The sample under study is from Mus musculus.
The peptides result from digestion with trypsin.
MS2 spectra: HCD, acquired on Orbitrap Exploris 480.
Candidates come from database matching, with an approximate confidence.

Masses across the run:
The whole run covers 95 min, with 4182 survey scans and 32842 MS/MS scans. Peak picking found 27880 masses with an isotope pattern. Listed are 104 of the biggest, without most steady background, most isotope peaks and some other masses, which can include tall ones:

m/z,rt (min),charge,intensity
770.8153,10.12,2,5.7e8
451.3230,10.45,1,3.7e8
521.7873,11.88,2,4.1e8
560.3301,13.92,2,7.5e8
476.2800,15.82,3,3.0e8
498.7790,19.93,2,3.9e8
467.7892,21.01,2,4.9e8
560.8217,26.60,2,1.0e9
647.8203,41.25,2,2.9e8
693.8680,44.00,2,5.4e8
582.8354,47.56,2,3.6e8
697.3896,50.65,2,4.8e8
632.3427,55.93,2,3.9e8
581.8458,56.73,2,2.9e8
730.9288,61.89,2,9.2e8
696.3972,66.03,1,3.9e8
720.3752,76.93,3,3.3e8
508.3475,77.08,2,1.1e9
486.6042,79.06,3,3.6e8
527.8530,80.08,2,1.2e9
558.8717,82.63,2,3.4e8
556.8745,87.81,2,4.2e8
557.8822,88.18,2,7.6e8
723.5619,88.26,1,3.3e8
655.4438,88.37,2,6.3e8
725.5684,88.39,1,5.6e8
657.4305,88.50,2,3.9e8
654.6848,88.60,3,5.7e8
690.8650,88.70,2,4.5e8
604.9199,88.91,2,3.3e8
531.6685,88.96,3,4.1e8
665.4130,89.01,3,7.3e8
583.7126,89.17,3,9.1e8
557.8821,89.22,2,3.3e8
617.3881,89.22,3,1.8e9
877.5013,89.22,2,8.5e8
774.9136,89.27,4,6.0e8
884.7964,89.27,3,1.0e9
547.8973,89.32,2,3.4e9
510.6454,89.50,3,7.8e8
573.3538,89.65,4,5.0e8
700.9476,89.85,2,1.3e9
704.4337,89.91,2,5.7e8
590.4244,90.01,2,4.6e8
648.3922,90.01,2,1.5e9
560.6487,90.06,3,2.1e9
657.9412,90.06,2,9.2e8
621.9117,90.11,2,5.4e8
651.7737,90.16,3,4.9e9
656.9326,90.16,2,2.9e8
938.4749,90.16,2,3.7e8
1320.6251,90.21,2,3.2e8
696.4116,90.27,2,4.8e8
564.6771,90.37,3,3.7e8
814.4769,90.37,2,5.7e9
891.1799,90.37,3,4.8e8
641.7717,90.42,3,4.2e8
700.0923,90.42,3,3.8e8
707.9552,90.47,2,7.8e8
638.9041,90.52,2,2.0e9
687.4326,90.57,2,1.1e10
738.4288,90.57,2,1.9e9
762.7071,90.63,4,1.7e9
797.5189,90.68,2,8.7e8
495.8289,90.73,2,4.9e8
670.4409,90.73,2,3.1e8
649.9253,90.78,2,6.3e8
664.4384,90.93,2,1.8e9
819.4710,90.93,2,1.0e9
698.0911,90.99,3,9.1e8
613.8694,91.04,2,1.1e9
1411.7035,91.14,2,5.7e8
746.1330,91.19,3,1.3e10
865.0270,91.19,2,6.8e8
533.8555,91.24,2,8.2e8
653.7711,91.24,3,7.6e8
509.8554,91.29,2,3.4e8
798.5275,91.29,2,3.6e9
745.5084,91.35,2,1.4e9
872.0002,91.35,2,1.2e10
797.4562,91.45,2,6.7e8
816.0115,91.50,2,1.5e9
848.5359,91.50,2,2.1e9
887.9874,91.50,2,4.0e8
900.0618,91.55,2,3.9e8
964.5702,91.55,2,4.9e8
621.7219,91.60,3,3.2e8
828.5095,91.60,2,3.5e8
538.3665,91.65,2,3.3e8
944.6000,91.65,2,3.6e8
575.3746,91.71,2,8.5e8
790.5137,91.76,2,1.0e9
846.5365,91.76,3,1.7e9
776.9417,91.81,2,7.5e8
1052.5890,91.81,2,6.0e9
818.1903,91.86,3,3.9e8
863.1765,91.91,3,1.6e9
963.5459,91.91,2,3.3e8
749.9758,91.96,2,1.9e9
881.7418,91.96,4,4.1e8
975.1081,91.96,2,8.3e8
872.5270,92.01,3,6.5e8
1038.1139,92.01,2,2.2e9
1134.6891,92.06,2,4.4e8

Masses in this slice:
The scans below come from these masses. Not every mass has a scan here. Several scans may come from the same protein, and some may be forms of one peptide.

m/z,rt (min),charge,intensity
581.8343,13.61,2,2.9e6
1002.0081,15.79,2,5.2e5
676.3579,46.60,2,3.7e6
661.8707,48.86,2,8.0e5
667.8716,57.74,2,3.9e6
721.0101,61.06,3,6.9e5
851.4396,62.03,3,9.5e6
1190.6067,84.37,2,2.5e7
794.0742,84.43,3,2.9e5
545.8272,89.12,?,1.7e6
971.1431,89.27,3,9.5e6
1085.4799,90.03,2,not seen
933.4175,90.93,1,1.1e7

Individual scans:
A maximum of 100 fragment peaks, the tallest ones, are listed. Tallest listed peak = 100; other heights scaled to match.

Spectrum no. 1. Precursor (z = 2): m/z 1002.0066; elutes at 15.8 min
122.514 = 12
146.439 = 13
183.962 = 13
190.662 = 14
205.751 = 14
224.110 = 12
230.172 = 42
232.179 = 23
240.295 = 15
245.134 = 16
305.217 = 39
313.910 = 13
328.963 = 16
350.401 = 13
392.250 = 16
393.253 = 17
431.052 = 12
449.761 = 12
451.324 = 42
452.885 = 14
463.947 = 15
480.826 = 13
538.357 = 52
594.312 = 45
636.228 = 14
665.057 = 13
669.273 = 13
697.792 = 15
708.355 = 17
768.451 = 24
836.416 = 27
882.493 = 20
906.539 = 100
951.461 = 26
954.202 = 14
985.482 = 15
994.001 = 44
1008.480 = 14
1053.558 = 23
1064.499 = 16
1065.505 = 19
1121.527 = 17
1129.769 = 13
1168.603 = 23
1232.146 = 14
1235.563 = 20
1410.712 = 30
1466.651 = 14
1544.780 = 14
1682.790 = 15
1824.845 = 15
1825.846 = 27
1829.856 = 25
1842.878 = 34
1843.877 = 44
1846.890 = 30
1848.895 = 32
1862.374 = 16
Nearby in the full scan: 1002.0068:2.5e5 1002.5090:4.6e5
Peak annotations: 451.324 [y1 +K[TMTpro]], 538.357 [y2 +S], 768.451 [y4 +TE], 882.493 [y5 +N], 1053.558 [y8 +GGG], 392.250 [b1 +[TMTpro]-S], 594.312 [b3 +SD], 708.355 [b4 +N], 836.416 [b5 +Q], 1064.499 [b8 +NGG], 1121.527 [b9 +G], 1235.563 [b10 +N], 305.217 [whole tag], 1065.505 [b8 isotope]
Likeliest peptide: [TMTpro]-SSDNQNGGGNTESK[TMTpro]
Estimated probability: 99%

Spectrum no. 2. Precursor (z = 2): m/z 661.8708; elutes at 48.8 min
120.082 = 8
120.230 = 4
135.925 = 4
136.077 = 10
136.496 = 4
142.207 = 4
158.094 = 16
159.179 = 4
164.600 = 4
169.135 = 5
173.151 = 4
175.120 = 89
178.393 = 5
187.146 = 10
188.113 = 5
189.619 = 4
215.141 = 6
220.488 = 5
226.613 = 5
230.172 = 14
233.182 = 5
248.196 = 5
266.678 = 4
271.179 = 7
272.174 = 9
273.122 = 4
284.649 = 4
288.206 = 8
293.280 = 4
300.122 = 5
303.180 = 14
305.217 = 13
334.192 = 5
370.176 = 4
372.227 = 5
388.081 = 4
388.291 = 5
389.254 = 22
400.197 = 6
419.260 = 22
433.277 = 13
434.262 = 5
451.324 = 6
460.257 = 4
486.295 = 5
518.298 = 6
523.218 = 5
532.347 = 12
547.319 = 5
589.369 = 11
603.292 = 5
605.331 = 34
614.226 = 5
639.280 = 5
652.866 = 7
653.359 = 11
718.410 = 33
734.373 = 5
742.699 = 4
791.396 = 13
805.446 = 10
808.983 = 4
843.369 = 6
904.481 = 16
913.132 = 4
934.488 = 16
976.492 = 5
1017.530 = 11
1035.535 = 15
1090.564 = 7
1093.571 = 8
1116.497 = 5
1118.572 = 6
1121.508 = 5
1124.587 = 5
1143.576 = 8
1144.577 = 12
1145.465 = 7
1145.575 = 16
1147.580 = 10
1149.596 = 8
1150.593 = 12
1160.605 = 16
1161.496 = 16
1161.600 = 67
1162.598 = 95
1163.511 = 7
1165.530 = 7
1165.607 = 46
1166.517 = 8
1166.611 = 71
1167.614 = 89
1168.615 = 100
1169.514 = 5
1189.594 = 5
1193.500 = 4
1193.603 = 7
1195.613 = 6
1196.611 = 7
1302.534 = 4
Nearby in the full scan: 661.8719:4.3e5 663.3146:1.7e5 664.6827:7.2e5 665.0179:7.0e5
Peak annotations: 175.120 [y1 +R], 288.206 [y2 +L], 389.254 [y3 +T], 518.298 [y4 +E], 605.331 [y5 +S], 734.373 [y6 +E], 791.396 [y7 +G], 904.481 [y8 +L], 419.260 [b1 +[TMTpro]-N], 532.347 [b2 +L], 589.369 [b3 +G], 718.410 [b4 +E], 805.446 [b5 +S], 934.488 [b6 +E], 1035.535 [b7 +T], 158.094 [y1-NH3], 271.179 [y2-NH3], 372.227 [y3-NH3], 1017.530 [b7-H2O], 652.866 [prec-H2O(2+)], 653.359 [prec-NH3(2+)], 305.217 [whole tag]
Likeliest peptide: [TMTpro]-NLGESETLR
Estimated probability: 99%

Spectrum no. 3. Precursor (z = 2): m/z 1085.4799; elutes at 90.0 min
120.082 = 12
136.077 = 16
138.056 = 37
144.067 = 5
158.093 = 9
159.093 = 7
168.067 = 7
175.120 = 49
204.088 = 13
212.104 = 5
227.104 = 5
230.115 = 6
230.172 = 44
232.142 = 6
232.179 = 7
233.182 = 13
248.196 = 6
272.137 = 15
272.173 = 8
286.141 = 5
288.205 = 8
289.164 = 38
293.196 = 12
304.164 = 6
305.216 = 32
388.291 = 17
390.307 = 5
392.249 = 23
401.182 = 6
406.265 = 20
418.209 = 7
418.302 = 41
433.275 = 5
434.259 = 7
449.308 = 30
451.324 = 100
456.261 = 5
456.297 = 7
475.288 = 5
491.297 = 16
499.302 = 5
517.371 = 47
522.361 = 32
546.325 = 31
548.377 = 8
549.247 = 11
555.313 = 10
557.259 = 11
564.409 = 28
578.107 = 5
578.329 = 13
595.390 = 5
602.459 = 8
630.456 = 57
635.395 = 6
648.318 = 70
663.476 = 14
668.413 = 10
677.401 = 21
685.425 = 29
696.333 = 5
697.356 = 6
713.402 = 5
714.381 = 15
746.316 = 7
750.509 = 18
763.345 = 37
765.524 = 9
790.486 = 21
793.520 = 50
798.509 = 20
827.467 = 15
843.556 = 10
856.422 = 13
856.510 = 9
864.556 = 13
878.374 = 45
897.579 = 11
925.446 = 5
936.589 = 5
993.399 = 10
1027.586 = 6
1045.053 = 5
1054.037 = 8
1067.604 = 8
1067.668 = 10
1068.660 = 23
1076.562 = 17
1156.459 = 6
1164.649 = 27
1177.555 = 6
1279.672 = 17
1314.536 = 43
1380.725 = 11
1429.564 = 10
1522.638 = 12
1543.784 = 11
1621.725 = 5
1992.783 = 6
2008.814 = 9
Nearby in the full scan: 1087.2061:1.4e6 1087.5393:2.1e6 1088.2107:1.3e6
Peak annotations: 175.120 [y1 +R], 289.164 [y2 +N], 418.209 [y3 +E], 549.247 [y4 +M], 648.318 [y5 +V], 763.345 [y6 +D], 878.374 [y7 +D], 993.399 [y8 +D], 1156.459 [y9 +Y], 1314.536 [y11 +SA], 1429.564 [y12 +D], 392.249 [b1 +[TMTpro]-S], 555.313 [b2 +Y], 856.422 [b4 +WD], 1177.555 [b7 +SAY], 1522.638 [b10 +DDD], 158.093 [y1-NH3], 272.137 [y2-NH3], 401.182 [y3-NH3], 746.316 [y6-NH3], 925.446 [b5-H2O], 713.402 [a3], 136.077 [imm. Y], 159.093 [imm. W], 305.216 [whole tag]
Likeliest peptide: [TMTpro]-SYWDSAYDDDVMENR
Estimated probability: 99%

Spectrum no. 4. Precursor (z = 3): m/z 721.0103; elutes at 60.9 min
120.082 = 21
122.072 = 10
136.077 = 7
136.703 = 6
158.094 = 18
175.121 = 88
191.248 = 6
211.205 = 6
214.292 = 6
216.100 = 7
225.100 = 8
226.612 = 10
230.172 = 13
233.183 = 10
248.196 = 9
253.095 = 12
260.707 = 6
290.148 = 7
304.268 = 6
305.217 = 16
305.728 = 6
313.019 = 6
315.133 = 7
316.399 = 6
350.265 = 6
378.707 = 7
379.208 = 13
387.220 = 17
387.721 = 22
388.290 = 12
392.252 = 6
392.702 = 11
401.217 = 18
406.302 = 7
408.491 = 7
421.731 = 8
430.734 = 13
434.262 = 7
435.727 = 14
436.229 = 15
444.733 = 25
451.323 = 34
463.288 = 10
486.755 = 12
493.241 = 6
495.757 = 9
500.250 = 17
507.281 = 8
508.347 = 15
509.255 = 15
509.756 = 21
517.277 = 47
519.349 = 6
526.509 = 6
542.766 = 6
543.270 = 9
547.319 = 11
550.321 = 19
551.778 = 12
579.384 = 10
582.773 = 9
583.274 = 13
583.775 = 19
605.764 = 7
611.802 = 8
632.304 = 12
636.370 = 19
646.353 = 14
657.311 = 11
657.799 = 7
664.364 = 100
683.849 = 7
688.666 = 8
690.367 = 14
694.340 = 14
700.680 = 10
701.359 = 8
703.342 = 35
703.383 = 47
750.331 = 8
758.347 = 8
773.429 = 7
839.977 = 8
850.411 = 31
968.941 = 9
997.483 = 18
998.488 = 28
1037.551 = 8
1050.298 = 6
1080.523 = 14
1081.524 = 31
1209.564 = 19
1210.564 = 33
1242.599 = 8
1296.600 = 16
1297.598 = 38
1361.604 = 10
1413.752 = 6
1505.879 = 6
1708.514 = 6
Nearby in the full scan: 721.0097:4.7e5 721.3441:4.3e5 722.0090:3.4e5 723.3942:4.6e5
Peak annotations: 175.121 [y1 +R], 290.148 [y2 +D], 517.277 [y4 +QV], 632.304 [y5 +D], 703.342 [y6 +A], 850.411 [y7 +F], 997.483 [y8 +F], 392.252 [b1 +[TMTpro]-S], 463.288 [b2 +A], 550.321 [b3 +S], 664.364 [b4 +N], 401.217 [b5(2+) +H], 444.733 [b6(2+) +S], 509.255 [b7(2+) +E], 582.773 [b8(2+) +M[Oxidation]], 158.094 [y1-NH3], 500.250 [y4-NH3], 1080.523 [y9-CH4SO], 1209.564 [y10-CH4SO], 1296.600 [y11-CH4SO], 646.353 [b4-H2O], 392.702 [b5-NH3(2+)], 435.727 [b6-H2O(2+)], 636.370 [a4], 315.133 [internal ADQ], 120.082 [imm. F], 305.217 [whole tag], 436.229 [b6-H2O(2+) isotope], 583.274 [b8(2+) isotope]
Likeliest peptide: [TMTpro]-SASNHSEM[Oxidation]FFADQVDR
Estimated probability: 99%

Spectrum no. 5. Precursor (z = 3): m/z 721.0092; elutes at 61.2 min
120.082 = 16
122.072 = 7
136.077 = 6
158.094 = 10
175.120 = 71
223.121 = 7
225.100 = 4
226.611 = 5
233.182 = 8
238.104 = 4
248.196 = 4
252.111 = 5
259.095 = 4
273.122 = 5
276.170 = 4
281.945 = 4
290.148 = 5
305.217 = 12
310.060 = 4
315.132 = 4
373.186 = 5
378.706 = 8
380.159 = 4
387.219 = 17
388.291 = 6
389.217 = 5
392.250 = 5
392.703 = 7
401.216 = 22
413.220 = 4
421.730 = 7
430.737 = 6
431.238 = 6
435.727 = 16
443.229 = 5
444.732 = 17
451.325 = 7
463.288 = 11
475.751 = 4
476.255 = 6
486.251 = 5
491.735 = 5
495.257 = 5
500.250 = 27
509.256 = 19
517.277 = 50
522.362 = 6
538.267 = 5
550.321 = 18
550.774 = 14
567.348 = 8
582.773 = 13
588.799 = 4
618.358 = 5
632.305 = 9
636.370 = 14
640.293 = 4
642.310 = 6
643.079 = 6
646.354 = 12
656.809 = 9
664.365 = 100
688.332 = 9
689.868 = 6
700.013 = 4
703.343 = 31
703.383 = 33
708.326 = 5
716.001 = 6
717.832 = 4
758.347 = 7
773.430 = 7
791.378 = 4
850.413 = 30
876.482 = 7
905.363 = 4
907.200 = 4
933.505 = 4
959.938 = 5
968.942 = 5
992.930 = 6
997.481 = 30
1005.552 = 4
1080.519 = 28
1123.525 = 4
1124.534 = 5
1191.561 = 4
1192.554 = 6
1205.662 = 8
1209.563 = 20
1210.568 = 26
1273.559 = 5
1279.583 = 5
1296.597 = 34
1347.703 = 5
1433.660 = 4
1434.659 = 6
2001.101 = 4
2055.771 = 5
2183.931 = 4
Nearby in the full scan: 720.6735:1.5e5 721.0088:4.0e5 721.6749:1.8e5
Same precursor as scan 4 and at about the same time. Recurring here: that scan's b8(2+), y1, y2, y4, y5, y6, y7 and y8.
Peak annotations: 175.120 [y1 +R], 290.148 [y2 +D], 389.217 [y3 +V], 517.277 [y4 +Q], 632.305 [y5 +D], 703.343 [y6 +A], 850.413 [y7 +F], 997.481 [y8 +F], 1273.559 [y10 +EM[Oxidation]], 392.250 [b1 +[TMTpro]-S], 463.288 [b2 +A], 550.321 [b3 +S], 664.365 [b4 +N], 401.216 [b5(2+) +H], 444.732 [b6(2+) +S], 509.256 [b7(2+) +E], 582.773 [b8(2+) +M[Oxidation]], 158.094 [y1-NH3], 273.122 [y2-NH3], 500.250 [y4-NH3], 1080.519 [y9-CH4SO], 1209.563 [y10-CH4SO], 1296.597 [y11-CH4SO], 1433.660 [y12-CH4SO], 646.354 [b4-H2O], 392.703 [b5-NH3(2+)], 435.727 [b6-H2O(2+)], 636.370 [a4], 225.100 [internal HS], 252.111 [internal NH], 315.132 [internal ADQ], 120.082 [imm. F], 305.217 [whole tag], 1210.568 [y10-CH4SO isotope], 1434.659 [y12-CH4SO isotope]
Likeliest peptide: [TMTpro]-SASNHSEM[Oxidation]FFADQVDR
Estimated probability: 99%

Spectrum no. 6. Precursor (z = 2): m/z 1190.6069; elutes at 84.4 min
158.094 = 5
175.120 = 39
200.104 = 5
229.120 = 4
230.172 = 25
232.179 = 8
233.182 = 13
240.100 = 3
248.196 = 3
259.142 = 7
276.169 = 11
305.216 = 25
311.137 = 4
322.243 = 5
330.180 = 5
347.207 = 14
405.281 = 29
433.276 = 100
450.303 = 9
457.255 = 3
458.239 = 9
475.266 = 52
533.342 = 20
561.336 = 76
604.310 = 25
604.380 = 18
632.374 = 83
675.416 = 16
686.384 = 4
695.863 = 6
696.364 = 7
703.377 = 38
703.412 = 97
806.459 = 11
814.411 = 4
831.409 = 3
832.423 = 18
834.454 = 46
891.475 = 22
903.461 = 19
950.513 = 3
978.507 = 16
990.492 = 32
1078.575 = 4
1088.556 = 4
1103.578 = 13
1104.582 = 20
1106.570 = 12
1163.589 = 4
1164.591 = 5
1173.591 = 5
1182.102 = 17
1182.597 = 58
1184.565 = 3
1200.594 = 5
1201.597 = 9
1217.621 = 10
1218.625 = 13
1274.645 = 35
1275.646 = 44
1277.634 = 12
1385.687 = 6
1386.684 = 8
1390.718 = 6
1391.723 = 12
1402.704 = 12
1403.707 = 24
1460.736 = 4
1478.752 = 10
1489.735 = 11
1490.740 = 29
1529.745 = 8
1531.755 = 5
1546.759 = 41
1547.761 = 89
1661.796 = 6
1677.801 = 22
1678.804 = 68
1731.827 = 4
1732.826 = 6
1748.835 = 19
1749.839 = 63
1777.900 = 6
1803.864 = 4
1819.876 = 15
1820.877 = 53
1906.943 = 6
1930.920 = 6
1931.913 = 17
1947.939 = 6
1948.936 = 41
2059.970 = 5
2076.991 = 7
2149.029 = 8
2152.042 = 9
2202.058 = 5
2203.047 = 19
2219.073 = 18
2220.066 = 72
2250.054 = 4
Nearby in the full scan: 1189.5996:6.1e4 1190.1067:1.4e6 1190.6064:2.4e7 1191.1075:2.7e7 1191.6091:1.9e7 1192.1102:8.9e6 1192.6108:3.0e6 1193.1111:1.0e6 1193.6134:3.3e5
Peak annotations: 175.120 [y1 +R], 276.169 [y2 +T], 347.207 [y3 +A], 475.266 [y4 +Q], 604.310 [y5 +E], 703.377 [y6 +V], 832.423 [y7 +E], 903.461 [y8 +A], 990.492 [y9 +S], 1103.578 [y10 +L], 1217.621 [y11 +N], 1274.645 [y12 +G], 1402.704 [y13 +Q], 1489.735 [y14 +S], 1546.759 [y15 +G], 1748.835 [y17 +AM], 1819.876 [y18 +A], 1947.939 [y19 +Q], 433.276 [b1 +[TMTpro]-Q], 561.336 [b2 +Q], 632.374 [b3 +A], 703.412 [b4 +A], 834.454 [b5 +M], 891.475 [b6 +G], 978.507 [b7 +S], 1106.570 [b8 +Q], 1163.589 [b9 +G], 1277.634 [b10 +N], 1390.718 [b11 +L], 158.094 [y1-NH3], 259.142 [y2-NH3], 330.180 [y3-NH3], 457.255 [y4-H2O], 458.239 [y4-NH3], 814.411 [y7-H2O], 1200.594 [y11-NH3], 1385.687 [y13-NH3], 1529.745 [y15-NH3], 1930.920 [y19-NH3], 686.384 [b4-NH3], 1088.556 [b8-H2O], 1460.736 [b12-NH3], 1531.755 [b13-NH3], 405.281 [a1], 533.342 [a2], 604.380 [a3], 675.416 [a4], 806.459 [a5], 950.513 [a7], 1078.575 [a8], 1182.102 [prec-NH3(2+)], 200.104 [internal QA], 229.120 [internal EV], 305.216 [whole tag], 1164.591 [b9 isotope], 1218.625 [y11 isotope], 1275.646 [y12 isotope], 1386.684 [y13-NH3 isotope]
Likeliest peptide: [TMTpro]-QQAAMGSQGNLSAEVEQATR
Estimated probability: 99%

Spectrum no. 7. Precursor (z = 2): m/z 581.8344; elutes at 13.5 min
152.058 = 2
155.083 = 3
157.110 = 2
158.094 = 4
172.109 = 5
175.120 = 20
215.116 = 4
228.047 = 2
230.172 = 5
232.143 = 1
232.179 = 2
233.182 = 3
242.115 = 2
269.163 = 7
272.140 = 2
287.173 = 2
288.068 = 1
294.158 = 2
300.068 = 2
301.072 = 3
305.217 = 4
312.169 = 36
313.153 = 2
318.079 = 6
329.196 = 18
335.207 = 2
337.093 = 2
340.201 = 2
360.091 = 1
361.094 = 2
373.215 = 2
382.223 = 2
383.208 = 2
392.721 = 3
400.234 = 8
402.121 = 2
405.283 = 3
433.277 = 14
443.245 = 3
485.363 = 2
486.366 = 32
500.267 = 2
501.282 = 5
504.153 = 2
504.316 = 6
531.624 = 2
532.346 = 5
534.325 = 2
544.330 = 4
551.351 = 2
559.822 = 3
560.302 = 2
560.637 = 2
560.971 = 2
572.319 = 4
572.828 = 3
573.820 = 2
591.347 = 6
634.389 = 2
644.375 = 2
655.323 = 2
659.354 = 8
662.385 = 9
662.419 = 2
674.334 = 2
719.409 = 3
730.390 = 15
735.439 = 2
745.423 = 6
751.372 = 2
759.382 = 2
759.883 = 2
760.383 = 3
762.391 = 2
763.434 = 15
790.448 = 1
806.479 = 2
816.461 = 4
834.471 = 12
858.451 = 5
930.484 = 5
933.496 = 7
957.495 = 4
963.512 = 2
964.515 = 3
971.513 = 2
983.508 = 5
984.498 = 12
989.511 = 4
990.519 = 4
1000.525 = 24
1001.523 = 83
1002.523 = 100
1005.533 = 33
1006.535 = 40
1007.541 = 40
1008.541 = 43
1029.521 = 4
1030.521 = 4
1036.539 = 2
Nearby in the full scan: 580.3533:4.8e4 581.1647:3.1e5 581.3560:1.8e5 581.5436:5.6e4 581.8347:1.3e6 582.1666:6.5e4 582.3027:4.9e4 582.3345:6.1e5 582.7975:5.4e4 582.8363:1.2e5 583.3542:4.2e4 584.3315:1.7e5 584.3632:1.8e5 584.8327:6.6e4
Peak annotations: 175.120 [y1 +R], 232.143 [y2 +G], 329.196 [y3 +P], 400.234 [y4 +A], 501.282 [y5 +T], 572.319 [y6 +A], 659.354 [y7 +S], 730.390 [y8 +A], 433.277 [b1 +[TMTpro]-Q], 504.316 [b2 +A], 591.347 [b3 +S], 662.385 [b4 +A], 763.434 [b5 +T], 834.471 [b6 +A], 157.110 [y1-H2O], 158.094 [y1-NH3], 215.116 [y2-NH3], 312.169 [y3-NH3], 382.223 [y4-H2O], 383.208 [y4-NH3], 644.375 [b4-H2O], 745.423 [b5-H2O], 816.461 [b6-H2O], 971.513 [b8-NH3], 405.283 [a1], 634.389 [a4], 735.439 [a5], 806.479 [a6], 572.828 [prec-H2O(2+)], 305.217 [whole tag]
Likeliest peptide: [TMTpro]-QASATAPGR
Estimated probability: 99%

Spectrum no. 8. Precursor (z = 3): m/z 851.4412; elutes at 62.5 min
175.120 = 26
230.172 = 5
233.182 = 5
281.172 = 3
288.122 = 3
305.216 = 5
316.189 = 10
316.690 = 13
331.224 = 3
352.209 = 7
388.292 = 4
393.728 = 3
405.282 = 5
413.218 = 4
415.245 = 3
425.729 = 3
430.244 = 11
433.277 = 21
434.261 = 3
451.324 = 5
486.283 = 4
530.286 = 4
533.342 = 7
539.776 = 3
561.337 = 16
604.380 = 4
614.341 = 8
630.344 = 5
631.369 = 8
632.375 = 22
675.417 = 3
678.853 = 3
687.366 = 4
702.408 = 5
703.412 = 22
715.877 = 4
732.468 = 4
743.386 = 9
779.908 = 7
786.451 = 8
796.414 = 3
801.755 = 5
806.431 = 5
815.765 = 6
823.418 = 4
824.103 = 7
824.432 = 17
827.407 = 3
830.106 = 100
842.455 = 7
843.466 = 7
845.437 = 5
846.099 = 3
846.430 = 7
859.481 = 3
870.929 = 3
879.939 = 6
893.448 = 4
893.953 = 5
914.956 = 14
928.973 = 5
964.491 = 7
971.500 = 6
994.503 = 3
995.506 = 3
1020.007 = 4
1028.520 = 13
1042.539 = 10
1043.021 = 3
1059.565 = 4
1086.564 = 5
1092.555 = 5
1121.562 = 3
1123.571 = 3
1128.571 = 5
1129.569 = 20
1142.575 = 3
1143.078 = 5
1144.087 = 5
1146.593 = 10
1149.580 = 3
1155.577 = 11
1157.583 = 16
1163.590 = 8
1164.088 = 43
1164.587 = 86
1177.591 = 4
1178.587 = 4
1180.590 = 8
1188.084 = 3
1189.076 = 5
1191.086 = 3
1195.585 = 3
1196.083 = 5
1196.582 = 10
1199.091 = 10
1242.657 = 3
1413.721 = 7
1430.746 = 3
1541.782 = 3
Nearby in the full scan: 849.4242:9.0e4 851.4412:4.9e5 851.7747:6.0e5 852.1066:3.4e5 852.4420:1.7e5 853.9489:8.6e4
Compared with scan 6, this peptide measures about 172.10 Da heavier. The peaks in common include scan 6's b1, b2, b3, b4 and y1.
Peak annotations: 175.120 [y1 +R], 331.224 [y2 +R], 631.369 [y5 +QAT], 316.189 [y5(2+)], 859.481 [y7 +VE], 430.244 [y7(2+)], 1059.565 [y9 +AE], 530.286 [y9(2+)], 1146.593 [y10 +S], 630.344 [y11(2+) +L], 687.366 [y12(2+) +N], 1430.746 [y13 +G], 715.877 [y13(2+)], 779.908 [y14(2+) +Q], 823.418 [y15(2+) +S], 433.277 [b1 +[TMTpro]-Q], 561.337 [b2 +Q], 632.375 [b3 +A], 703.412 [b4 +A], 994.503 [b7 +M[Oxidation]GS], 415.245 [y3-NH3], 486.283 [y4-NH3], 614.341 [y5-NH3], 743.386 [y6-NH3], 842.455 [y7-NH3], 971.500 [y8-NH3], 1042.539 [y9-NH3], 1129.569 [y10-NH3], 1242.657 [y11-NH3], 678.853 [y12-NH3(2+)], 1413.721 [y13-NH3], 1541.782 [y14-NH3], 786.451 [b5-CH4SO], 843.466 [b6-CH4SO], 1180.590 [b20-H2O(2+)], 405.282 [a1], 533.342 [a2], 604.380 [a3], 675.417 [a4], 830.106 [prec-CH4SO(3+)], 845.437 [prec-H2O(3+)], 288.122 [internal SAE], 413.218 [internal QGNL], 305.216 [whole tag], 995.506 [b7 isotope]
Likeliest peptide: [TMTpro]-QQAAM[Oxidation]GSQGNLSAEVEQATRR
Estimated probability: 99%

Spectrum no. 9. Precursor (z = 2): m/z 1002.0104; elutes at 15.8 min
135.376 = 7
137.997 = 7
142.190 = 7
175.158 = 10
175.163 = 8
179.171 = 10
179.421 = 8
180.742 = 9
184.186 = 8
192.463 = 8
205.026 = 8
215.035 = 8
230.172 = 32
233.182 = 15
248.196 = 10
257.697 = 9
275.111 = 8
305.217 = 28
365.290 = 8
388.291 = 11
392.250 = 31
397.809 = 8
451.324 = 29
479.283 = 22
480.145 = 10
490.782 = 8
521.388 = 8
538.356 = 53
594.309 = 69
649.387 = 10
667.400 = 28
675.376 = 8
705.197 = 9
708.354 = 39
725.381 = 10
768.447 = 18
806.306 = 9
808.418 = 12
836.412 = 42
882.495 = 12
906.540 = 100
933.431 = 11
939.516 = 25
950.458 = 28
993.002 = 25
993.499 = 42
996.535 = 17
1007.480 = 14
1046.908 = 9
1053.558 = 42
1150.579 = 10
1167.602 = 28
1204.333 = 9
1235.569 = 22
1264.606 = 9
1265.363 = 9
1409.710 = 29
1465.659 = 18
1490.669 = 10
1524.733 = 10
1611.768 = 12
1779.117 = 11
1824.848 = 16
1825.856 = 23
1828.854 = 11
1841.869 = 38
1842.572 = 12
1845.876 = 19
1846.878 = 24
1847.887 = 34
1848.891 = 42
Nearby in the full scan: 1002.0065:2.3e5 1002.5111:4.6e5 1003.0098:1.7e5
Same precursor as scan 1 and at about the same time. The peaks in common include that scan's b4, b5, b10, y1, y2, y4, y5 and y8.
Peak annotations: 451.324 [y1 +K[TMTpro]], 538.356 [y2 +S], 667.400 [y3 +E], 768.447 [y4 +T], 882.495 [y5 +N], 939.516 [y6 +G], 996.535 [y7 +G], 1053.558 [y8 +G], 1167.602 [y9 +N], 1409.710 [y11 +NQ], 1524.733 [y12 +D], 1611.768 [y13 +S], 392.250 [b1 +[TMTpro]-S], 479.283 [b2 +S], 594.309 [b3 +D], 708.354 [b4 +N], 836.412 [b5 +Q], 950.458 [b6 +N], 1007.480 [b7 +G], 1235.569 [b10 +GGN], 1465.659 [b12 +TE], 649.387 [y3-H2O], 1150.579 [y9-NH3], 933.431 [b6-NH3], 808.418 [a5], 993.002 [prec-H2O(2+)], 993.499 [prec-NH3(2+)], 305.217 [whole tag]
Likeliest peptide: [TMTpro]-SSDNQNGGGNTESK[TMTpro]
Estimated probability: 99%

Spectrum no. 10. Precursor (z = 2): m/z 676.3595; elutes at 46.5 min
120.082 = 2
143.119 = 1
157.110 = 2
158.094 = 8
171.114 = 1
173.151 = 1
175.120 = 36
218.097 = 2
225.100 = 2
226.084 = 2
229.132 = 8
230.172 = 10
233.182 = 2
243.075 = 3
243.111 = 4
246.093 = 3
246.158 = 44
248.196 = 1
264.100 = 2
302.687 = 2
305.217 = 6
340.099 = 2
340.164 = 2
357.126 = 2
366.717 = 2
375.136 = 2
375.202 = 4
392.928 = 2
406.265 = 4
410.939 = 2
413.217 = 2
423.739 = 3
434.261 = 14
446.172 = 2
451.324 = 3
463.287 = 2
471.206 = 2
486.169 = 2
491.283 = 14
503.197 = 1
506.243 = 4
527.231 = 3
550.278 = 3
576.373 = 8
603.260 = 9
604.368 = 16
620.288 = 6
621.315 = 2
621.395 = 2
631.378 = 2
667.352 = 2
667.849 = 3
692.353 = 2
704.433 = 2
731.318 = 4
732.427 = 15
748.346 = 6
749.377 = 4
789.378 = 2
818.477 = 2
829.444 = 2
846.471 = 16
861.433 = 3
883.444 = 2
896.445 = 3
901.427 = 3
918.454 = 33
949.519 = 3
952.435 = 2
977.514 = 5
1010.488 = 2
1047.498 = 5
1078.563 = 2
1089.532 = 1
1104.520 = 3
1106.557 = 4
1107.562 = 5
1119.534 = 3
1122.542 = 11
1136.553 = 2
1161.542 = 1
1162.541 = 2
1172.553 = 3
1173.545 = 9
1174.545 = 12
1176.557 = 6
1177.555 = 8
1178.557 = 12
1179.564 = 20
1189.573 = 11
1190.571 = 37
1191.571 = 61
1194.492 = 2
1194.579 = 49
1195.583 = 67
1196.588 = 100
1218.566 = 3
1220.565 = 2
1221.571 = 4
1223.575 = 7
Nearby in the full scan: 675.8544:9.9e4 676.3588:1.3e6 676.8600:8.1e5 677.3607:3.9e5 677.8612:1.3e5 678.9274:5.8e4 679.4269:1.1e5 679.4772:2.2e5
Peak annotations: 175.120 [y1 +R], 246.158 [y2 +A], 375.202 [y3 +E], 506.243 [y4 +M], 620.288 [y5 +N], 748.346 [y6 +Q], 861.433 [y7 +L], 918.454 [y8 +G], 434.261 [b1 +[TMTpro]-E], 491.283 [b2 +G], 604.368 [b3 +L], 732.427 [b4 +Q], 846.471 [b5 +N], 977.514 [b6 +M], 1106.557 [b7 +E], 157.110 [y1-H2O], 158.094 [y1-NH3], 229.132 [y2-NH3], 603.260 [y5-NH3], 731.318 [y6-NH3], 901.427 [y8-NH3], 829.444 [b5-NH3], 1089.532 [b7-NH3], 406.265 [a1], 463.287 [a2], 576.373 [a3], 704.433 [a4], 818.477 [a5], 949.519 [a6], 1078.563 [a7], 667.352 [prec-H2O(2+)], 667.849 [prec-NH3(2+)], 357.126 [internal NME-H2O], 375.136 [internal NME], 413.217 [internal GLQN], 446.172 [internal NMEA], 503.197 [internal QNME], 305.217 [whole tag], 1107.562 [b7 isotope]
Likeliest peptide: [TMTpro]-EGLQNMEAR
Estimated probability: 99%

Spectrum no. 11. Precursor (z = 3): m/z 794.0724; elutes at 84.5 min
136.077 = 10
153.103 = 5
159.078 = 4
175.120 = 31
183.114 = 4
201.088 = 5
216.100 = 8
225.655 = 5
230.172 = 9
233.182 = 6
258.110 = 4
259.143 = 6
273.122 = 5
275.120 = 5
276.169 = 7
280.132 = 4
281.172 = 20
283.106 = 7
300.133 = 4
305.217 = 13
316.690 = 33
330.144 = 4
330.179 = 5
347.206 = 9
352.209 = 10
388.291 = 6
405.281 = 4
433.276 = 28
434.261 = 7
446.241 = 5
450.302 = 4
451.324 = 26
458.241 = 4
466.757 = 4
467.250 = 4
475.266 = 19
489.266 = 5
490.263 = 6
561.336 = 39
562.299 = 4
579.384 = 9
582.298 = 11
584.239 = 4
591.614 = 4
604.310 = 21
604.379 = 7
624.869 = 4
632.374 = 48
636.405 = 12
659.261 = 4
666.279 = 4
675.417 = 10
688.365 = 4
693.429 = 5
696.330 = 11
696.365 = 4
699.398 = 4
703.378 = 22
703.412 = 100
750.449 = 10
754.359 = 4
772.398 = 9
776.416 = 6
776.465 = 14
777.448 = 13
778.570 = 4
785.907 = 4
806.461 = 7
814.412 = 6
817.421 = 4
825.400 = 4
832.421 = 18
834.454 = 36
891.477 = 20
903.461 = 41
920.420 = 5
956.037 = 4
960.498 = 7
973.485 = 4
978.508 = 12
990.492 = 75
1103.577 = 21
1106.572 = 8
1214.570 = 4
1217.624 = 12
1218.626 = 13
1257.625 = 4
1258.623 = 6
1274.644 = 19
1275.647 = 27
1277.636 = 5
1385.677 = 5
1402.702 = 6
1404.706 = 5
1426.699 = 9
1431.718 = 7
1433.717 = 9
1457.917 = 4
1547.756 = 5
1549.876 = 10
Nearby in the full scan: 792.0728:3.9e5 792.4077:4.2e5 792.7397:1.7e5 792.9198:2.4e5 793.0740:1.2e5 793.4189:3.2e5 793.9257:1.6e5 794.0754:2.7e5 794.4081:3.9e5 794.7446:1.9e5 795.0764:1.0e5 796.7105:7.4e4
Same neutral mass as scan 6, in a different charge state and at about the same time. Recurring here: that scan's y6, y7, y8, y9, y10, y11, y12 and y13.
Peak annotations: 175.120 [y1 +R], 276.169 [y2 +T], 347.206 [y3 +A], 475.266 [y4 +Q], 604.310 [y5 +E], 703.378 [y6 +V], 832.421 [y7 +E], 903.461 [y8 +A], 990.492 [y9 +S], 1103.577 [y10 +L], 1217.624 [y11 +N], 1274.644 [y12 +G], 1402.702 [y13 +Q], 433.276 [b1 +[TMTpro]-Q], 561.336 [b2 +Q], 632.374 [b3 +A], 703.412 [b4 +A], 834.454 [b5 +M], 891.477 [b6 +G], 978.508 [b7 +S], 1106.572 [b8 +Q], 1277.636 [b10 +GN], 259.143 [y2-NH3], 330.179 [y3-NH3], 458.241 [y4-NH3], 814.412 [y7-H2O], 1257.625 [y12-NH3], 1385.677 [y13-NH3], 817.421 [b5-NH3], 960.498 [b7-H2O], 405.281 [a1], 604.379 [a3], 675.417 [a4], 806.461 [a5], 159.078 [internal SA], 201.088 [internal AE], 216.100 [internal SQ], 258.110 [internal EQ], 273.122 [internal GSQ], 300.133 [internal QGN], 330.144 [internal GSQG], 305.217 [whole tag], 1218.626 [y11 isotope], 1275.647 [y12 isotope]
Likeliest peptide: [TMTpro]-QQAAMGSQGNLSAEVEQATR
Estimated probability: 99%

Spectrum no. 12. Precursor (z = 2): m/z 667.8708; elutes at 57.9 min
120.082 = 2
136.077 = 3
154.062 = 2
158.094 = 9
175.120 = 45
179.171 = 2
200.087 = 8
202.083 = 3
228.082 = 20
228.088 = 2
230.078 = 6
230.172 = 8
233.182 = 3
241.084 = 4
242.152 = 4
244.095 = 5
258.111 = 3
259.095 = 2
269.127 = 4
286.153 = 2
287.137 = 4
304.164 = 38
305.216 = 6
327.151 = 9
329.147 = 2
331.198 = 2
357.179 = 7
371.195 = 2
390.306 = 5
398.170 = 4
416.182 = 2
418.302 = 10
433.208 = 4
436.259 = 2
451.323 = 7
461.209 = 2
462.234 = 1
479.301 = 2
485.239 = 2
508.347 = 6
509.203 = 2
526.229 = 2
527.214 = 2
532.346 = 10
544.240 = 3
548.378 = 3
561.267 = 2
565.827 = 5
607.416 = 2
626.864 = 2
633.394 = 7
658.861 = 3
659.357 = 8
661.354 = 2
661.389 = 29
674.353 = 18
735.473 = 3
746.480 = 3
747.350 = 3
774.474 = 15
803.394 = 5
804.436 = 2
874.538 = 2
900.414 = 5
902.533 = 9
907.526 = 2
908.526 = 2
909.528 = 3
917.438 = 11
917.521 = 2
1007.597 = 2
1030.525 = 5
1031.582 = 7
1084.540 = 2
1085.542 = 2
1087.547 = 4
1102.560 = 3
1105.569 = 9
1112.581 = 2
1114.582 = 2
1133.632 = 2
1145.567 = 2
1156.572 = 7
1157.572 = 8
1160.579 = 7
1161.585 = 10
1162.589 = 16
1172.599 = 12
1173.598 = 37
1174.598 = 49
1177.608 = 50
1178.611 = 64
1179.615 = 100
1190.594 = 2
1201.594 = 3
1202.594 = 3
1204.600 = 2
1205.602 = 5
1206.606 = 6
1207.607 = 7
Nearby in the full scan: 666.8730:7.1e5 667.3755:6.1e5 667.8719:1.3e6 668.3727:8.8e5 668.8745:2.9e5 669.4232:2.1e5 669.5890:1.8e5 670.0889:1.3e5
Peak annotations: 175.120 [y1 +R], 304.164 [y2 +E], 433.208 [y3 +E], 561.267 [y4 +Q], 674.353 [y5 +L], 803.394 [y6 +E], 917.438 [y7 +N], 418.302 [b1 +[TMTpro]-L], 532.346 [b2 +N], 661.389 [b3 +E], 774.474 [b4 +L], 902.533 [b5 +Q], 1031.582 [b6 +E], 158.094 [y1-NH3], 286.153 [y2-H2O], 287.137 [y2-NH3], 416.182 [y3-NH3], 544.240 [y4-NH3], 900.414 [y7-NH3], 390.306 [a1], 633.394 [a3], 746.480 [a4], 874.538 [a5], 658.861 [prec-H2O(2+)], 659.357 [prec-NH3(2+)], 357.179 [internal NEL], 371.195 [internal ELQ], 485.239 [internal NELQ], 305.216 [whole tag]
Likeliest peptide: [TMTpro]-LNELQEER
Estimated probability: 99%

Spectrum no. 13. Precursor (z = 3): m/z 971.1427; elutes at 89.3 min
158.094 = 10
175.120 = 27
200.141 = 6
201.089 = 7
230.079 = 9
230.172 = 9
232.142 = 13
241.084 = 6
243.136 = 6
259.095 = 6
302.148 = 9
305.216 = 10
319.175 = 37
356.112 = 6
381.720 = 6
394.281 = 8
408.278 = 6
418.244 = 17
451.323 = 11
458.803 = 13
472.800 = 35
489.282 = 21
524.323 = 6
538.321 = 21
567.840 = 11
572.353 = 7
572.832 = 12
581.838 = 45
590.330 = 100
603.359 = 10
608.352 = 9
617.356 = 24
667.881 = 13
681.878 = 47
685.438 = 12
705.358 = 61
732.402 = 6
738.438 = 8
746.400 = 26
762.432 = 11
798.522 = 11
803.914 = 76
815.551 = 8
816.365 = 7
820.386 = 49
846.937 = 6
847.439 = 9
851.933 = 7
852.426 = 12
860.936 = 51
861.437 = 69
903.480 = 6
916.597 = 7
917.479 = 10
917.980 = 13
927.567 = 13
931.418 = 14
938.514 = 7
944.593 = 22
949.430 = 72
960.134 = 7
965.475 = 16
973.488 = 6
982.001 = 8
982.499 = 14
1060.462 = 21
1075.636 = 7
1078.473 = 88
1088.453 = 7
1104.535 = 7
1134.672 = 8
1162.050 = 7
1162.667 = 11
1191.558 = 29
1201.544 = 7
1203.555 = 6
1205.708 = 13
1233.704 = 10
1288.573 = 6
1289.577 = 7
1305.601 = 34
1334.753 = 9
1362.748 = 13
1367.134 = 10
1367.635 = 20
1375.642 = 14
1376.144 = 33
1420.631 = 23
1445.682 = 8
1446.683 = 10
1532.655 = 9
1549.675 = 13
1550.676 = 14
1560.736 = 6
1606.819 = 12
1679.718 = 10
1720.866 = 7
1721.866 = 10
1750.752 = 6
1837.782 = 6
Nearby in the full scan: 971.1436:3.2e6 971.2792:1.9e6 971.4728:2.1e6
Peak annotations: 175.120 [y1 +R], 232.142 [y2 +G], 319.175 [y3 +S], 418.244 [y4 +V], 489.282 [y5 +A], 590.330 [y6 +T], 705.358 [y7 +D], 820.386 [y8 +D], 949.430 [y9 +E], 1078.473 [y10 +E], 1191.558 [y11 +L], 1305.601 [y12 +N], 1420.631 [y13 +D], 1549.675 [y14 +E], 815.551 [b4], 408.278 [b4(2+)], 944.593 [b5 +E], 472.800 [b5(2+)], 1075.636 [b6 +M], 538.321 [b6(2+)], 1162.667 [b7 +S], 581.838 [b7(2+)], 1233.704 [b8 +A], 617.356 [b8(2+)], 1362.748 [b9 +E], 681.878 [b9(2+)], 746.400 [b10(2+) +E], 1606.819 [b11 +D], 803.914 [b11(2+)], 1720.866 [b12 +N], 860.936 [b12(2+)], 917.479 [b13(2+) +L], 982.001 [b14(2+) +E], 158.094 [y1-NH3], 302.148 [y3-NH3], 931.418 [y9-H2O], 1060.462 [y10-H2O], 1288.573 [y12-NH3], 1532.655 [y14-NH3], 572.353 [b2-NH3], 685.438 [b3-NH3], 798.522 [b4-NH3], 927.567 [b5-NH3], 572.832 [b7-H2O(2+)], 608.352 [b8-H2O(2+)], 851.933 [b12-H2O(2+)], 852.426 [b12-NH3(2+)], 973.488 [b14-NH3(2+)], 1203.555 [b18-NH3(2+)], 916.597 [a5], 1134.672 [a7], 1205.708 [a8], 1334.753 [a9], 965.475 [prec-NH3(3+)], 201.089 [internal AE], 230.079 [internal DN], 241.084 [internal EE-H2O], 243.136 [internal LE], 259.095 [internal EE], 305.216 [whole tag], 861.437 [b12(2+) isotope], 917.980 [b13(2+) isotope], 982.499 [b14(2+) isotope], 1289.577 [y12-NH3 isotope], 1550.676 [y14 isotope], 1721.866 [b12 isotope]
Likeliest peptide: [TMTpro]-RQILEMSAEEDNLEEDDTAVSGR
Estimated probability: 99%

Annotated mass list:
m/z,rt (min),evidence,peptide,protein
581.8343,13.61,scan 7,[TMTpro]-QASATAPGR,Bsn
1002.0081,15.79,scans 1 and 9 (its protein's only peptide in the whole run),[TMTpro]-SSDNQNGGGNTESK[TMTpro],Ddx3y (rests on one peptide)
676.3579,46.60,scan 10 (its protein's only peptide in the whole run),[TMTpro]-EGLQNMEAR,Stip1 (rests on one peptide)
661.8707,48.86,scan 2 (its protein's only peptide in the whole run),[TMTpro]-NLGESETLR,Znhit3 (rests on one peptide)
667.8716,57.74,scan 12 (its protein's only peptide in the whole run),[TMTpro]-LNELQEER,Scaper (rests on one peptide)
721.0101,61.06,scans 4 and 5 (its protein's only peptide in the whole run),[TMTpro]-SASNHSEM[Oxidation]FFADQVDR,Phf2 (rests on one peptide)
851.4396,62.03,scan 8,[TMTpro]-QQAAM[Oxidation]GSQGNLSAEVEQATRR,Atp6v1g2
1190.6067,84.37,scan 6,[TMTpro]-QQAAMGSQGNLSAEVEQATR,Atp6v1g2
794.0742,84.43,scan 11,[TMTpro]-QQAAMGSQGNLSAEVEQATR,Atp6v1g2
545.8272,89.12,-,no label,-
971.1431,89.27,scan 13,[TMTpro]-RQILEMSAEEDNLEEDDTAVSGR,Bsn
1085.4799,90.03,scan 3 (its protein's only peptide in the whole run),[TMTpro]-SYWDSAYDDDVMENR,Snx17 (rests on one peptide)
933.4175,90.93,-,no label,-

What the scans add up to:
- Scans 6, 8 and 11: 2 peptides of V-type proton ATPase subunit G 2 (Atp6v1g2, Q9WTT4). These scans cover residues 59-79 of its 118 residues.
- Scans 7 and 13: 2 peptides of Protein bassoon (Bsn, O88737). These scans cover residues 95-103 and 859-881 of its 3942 residues.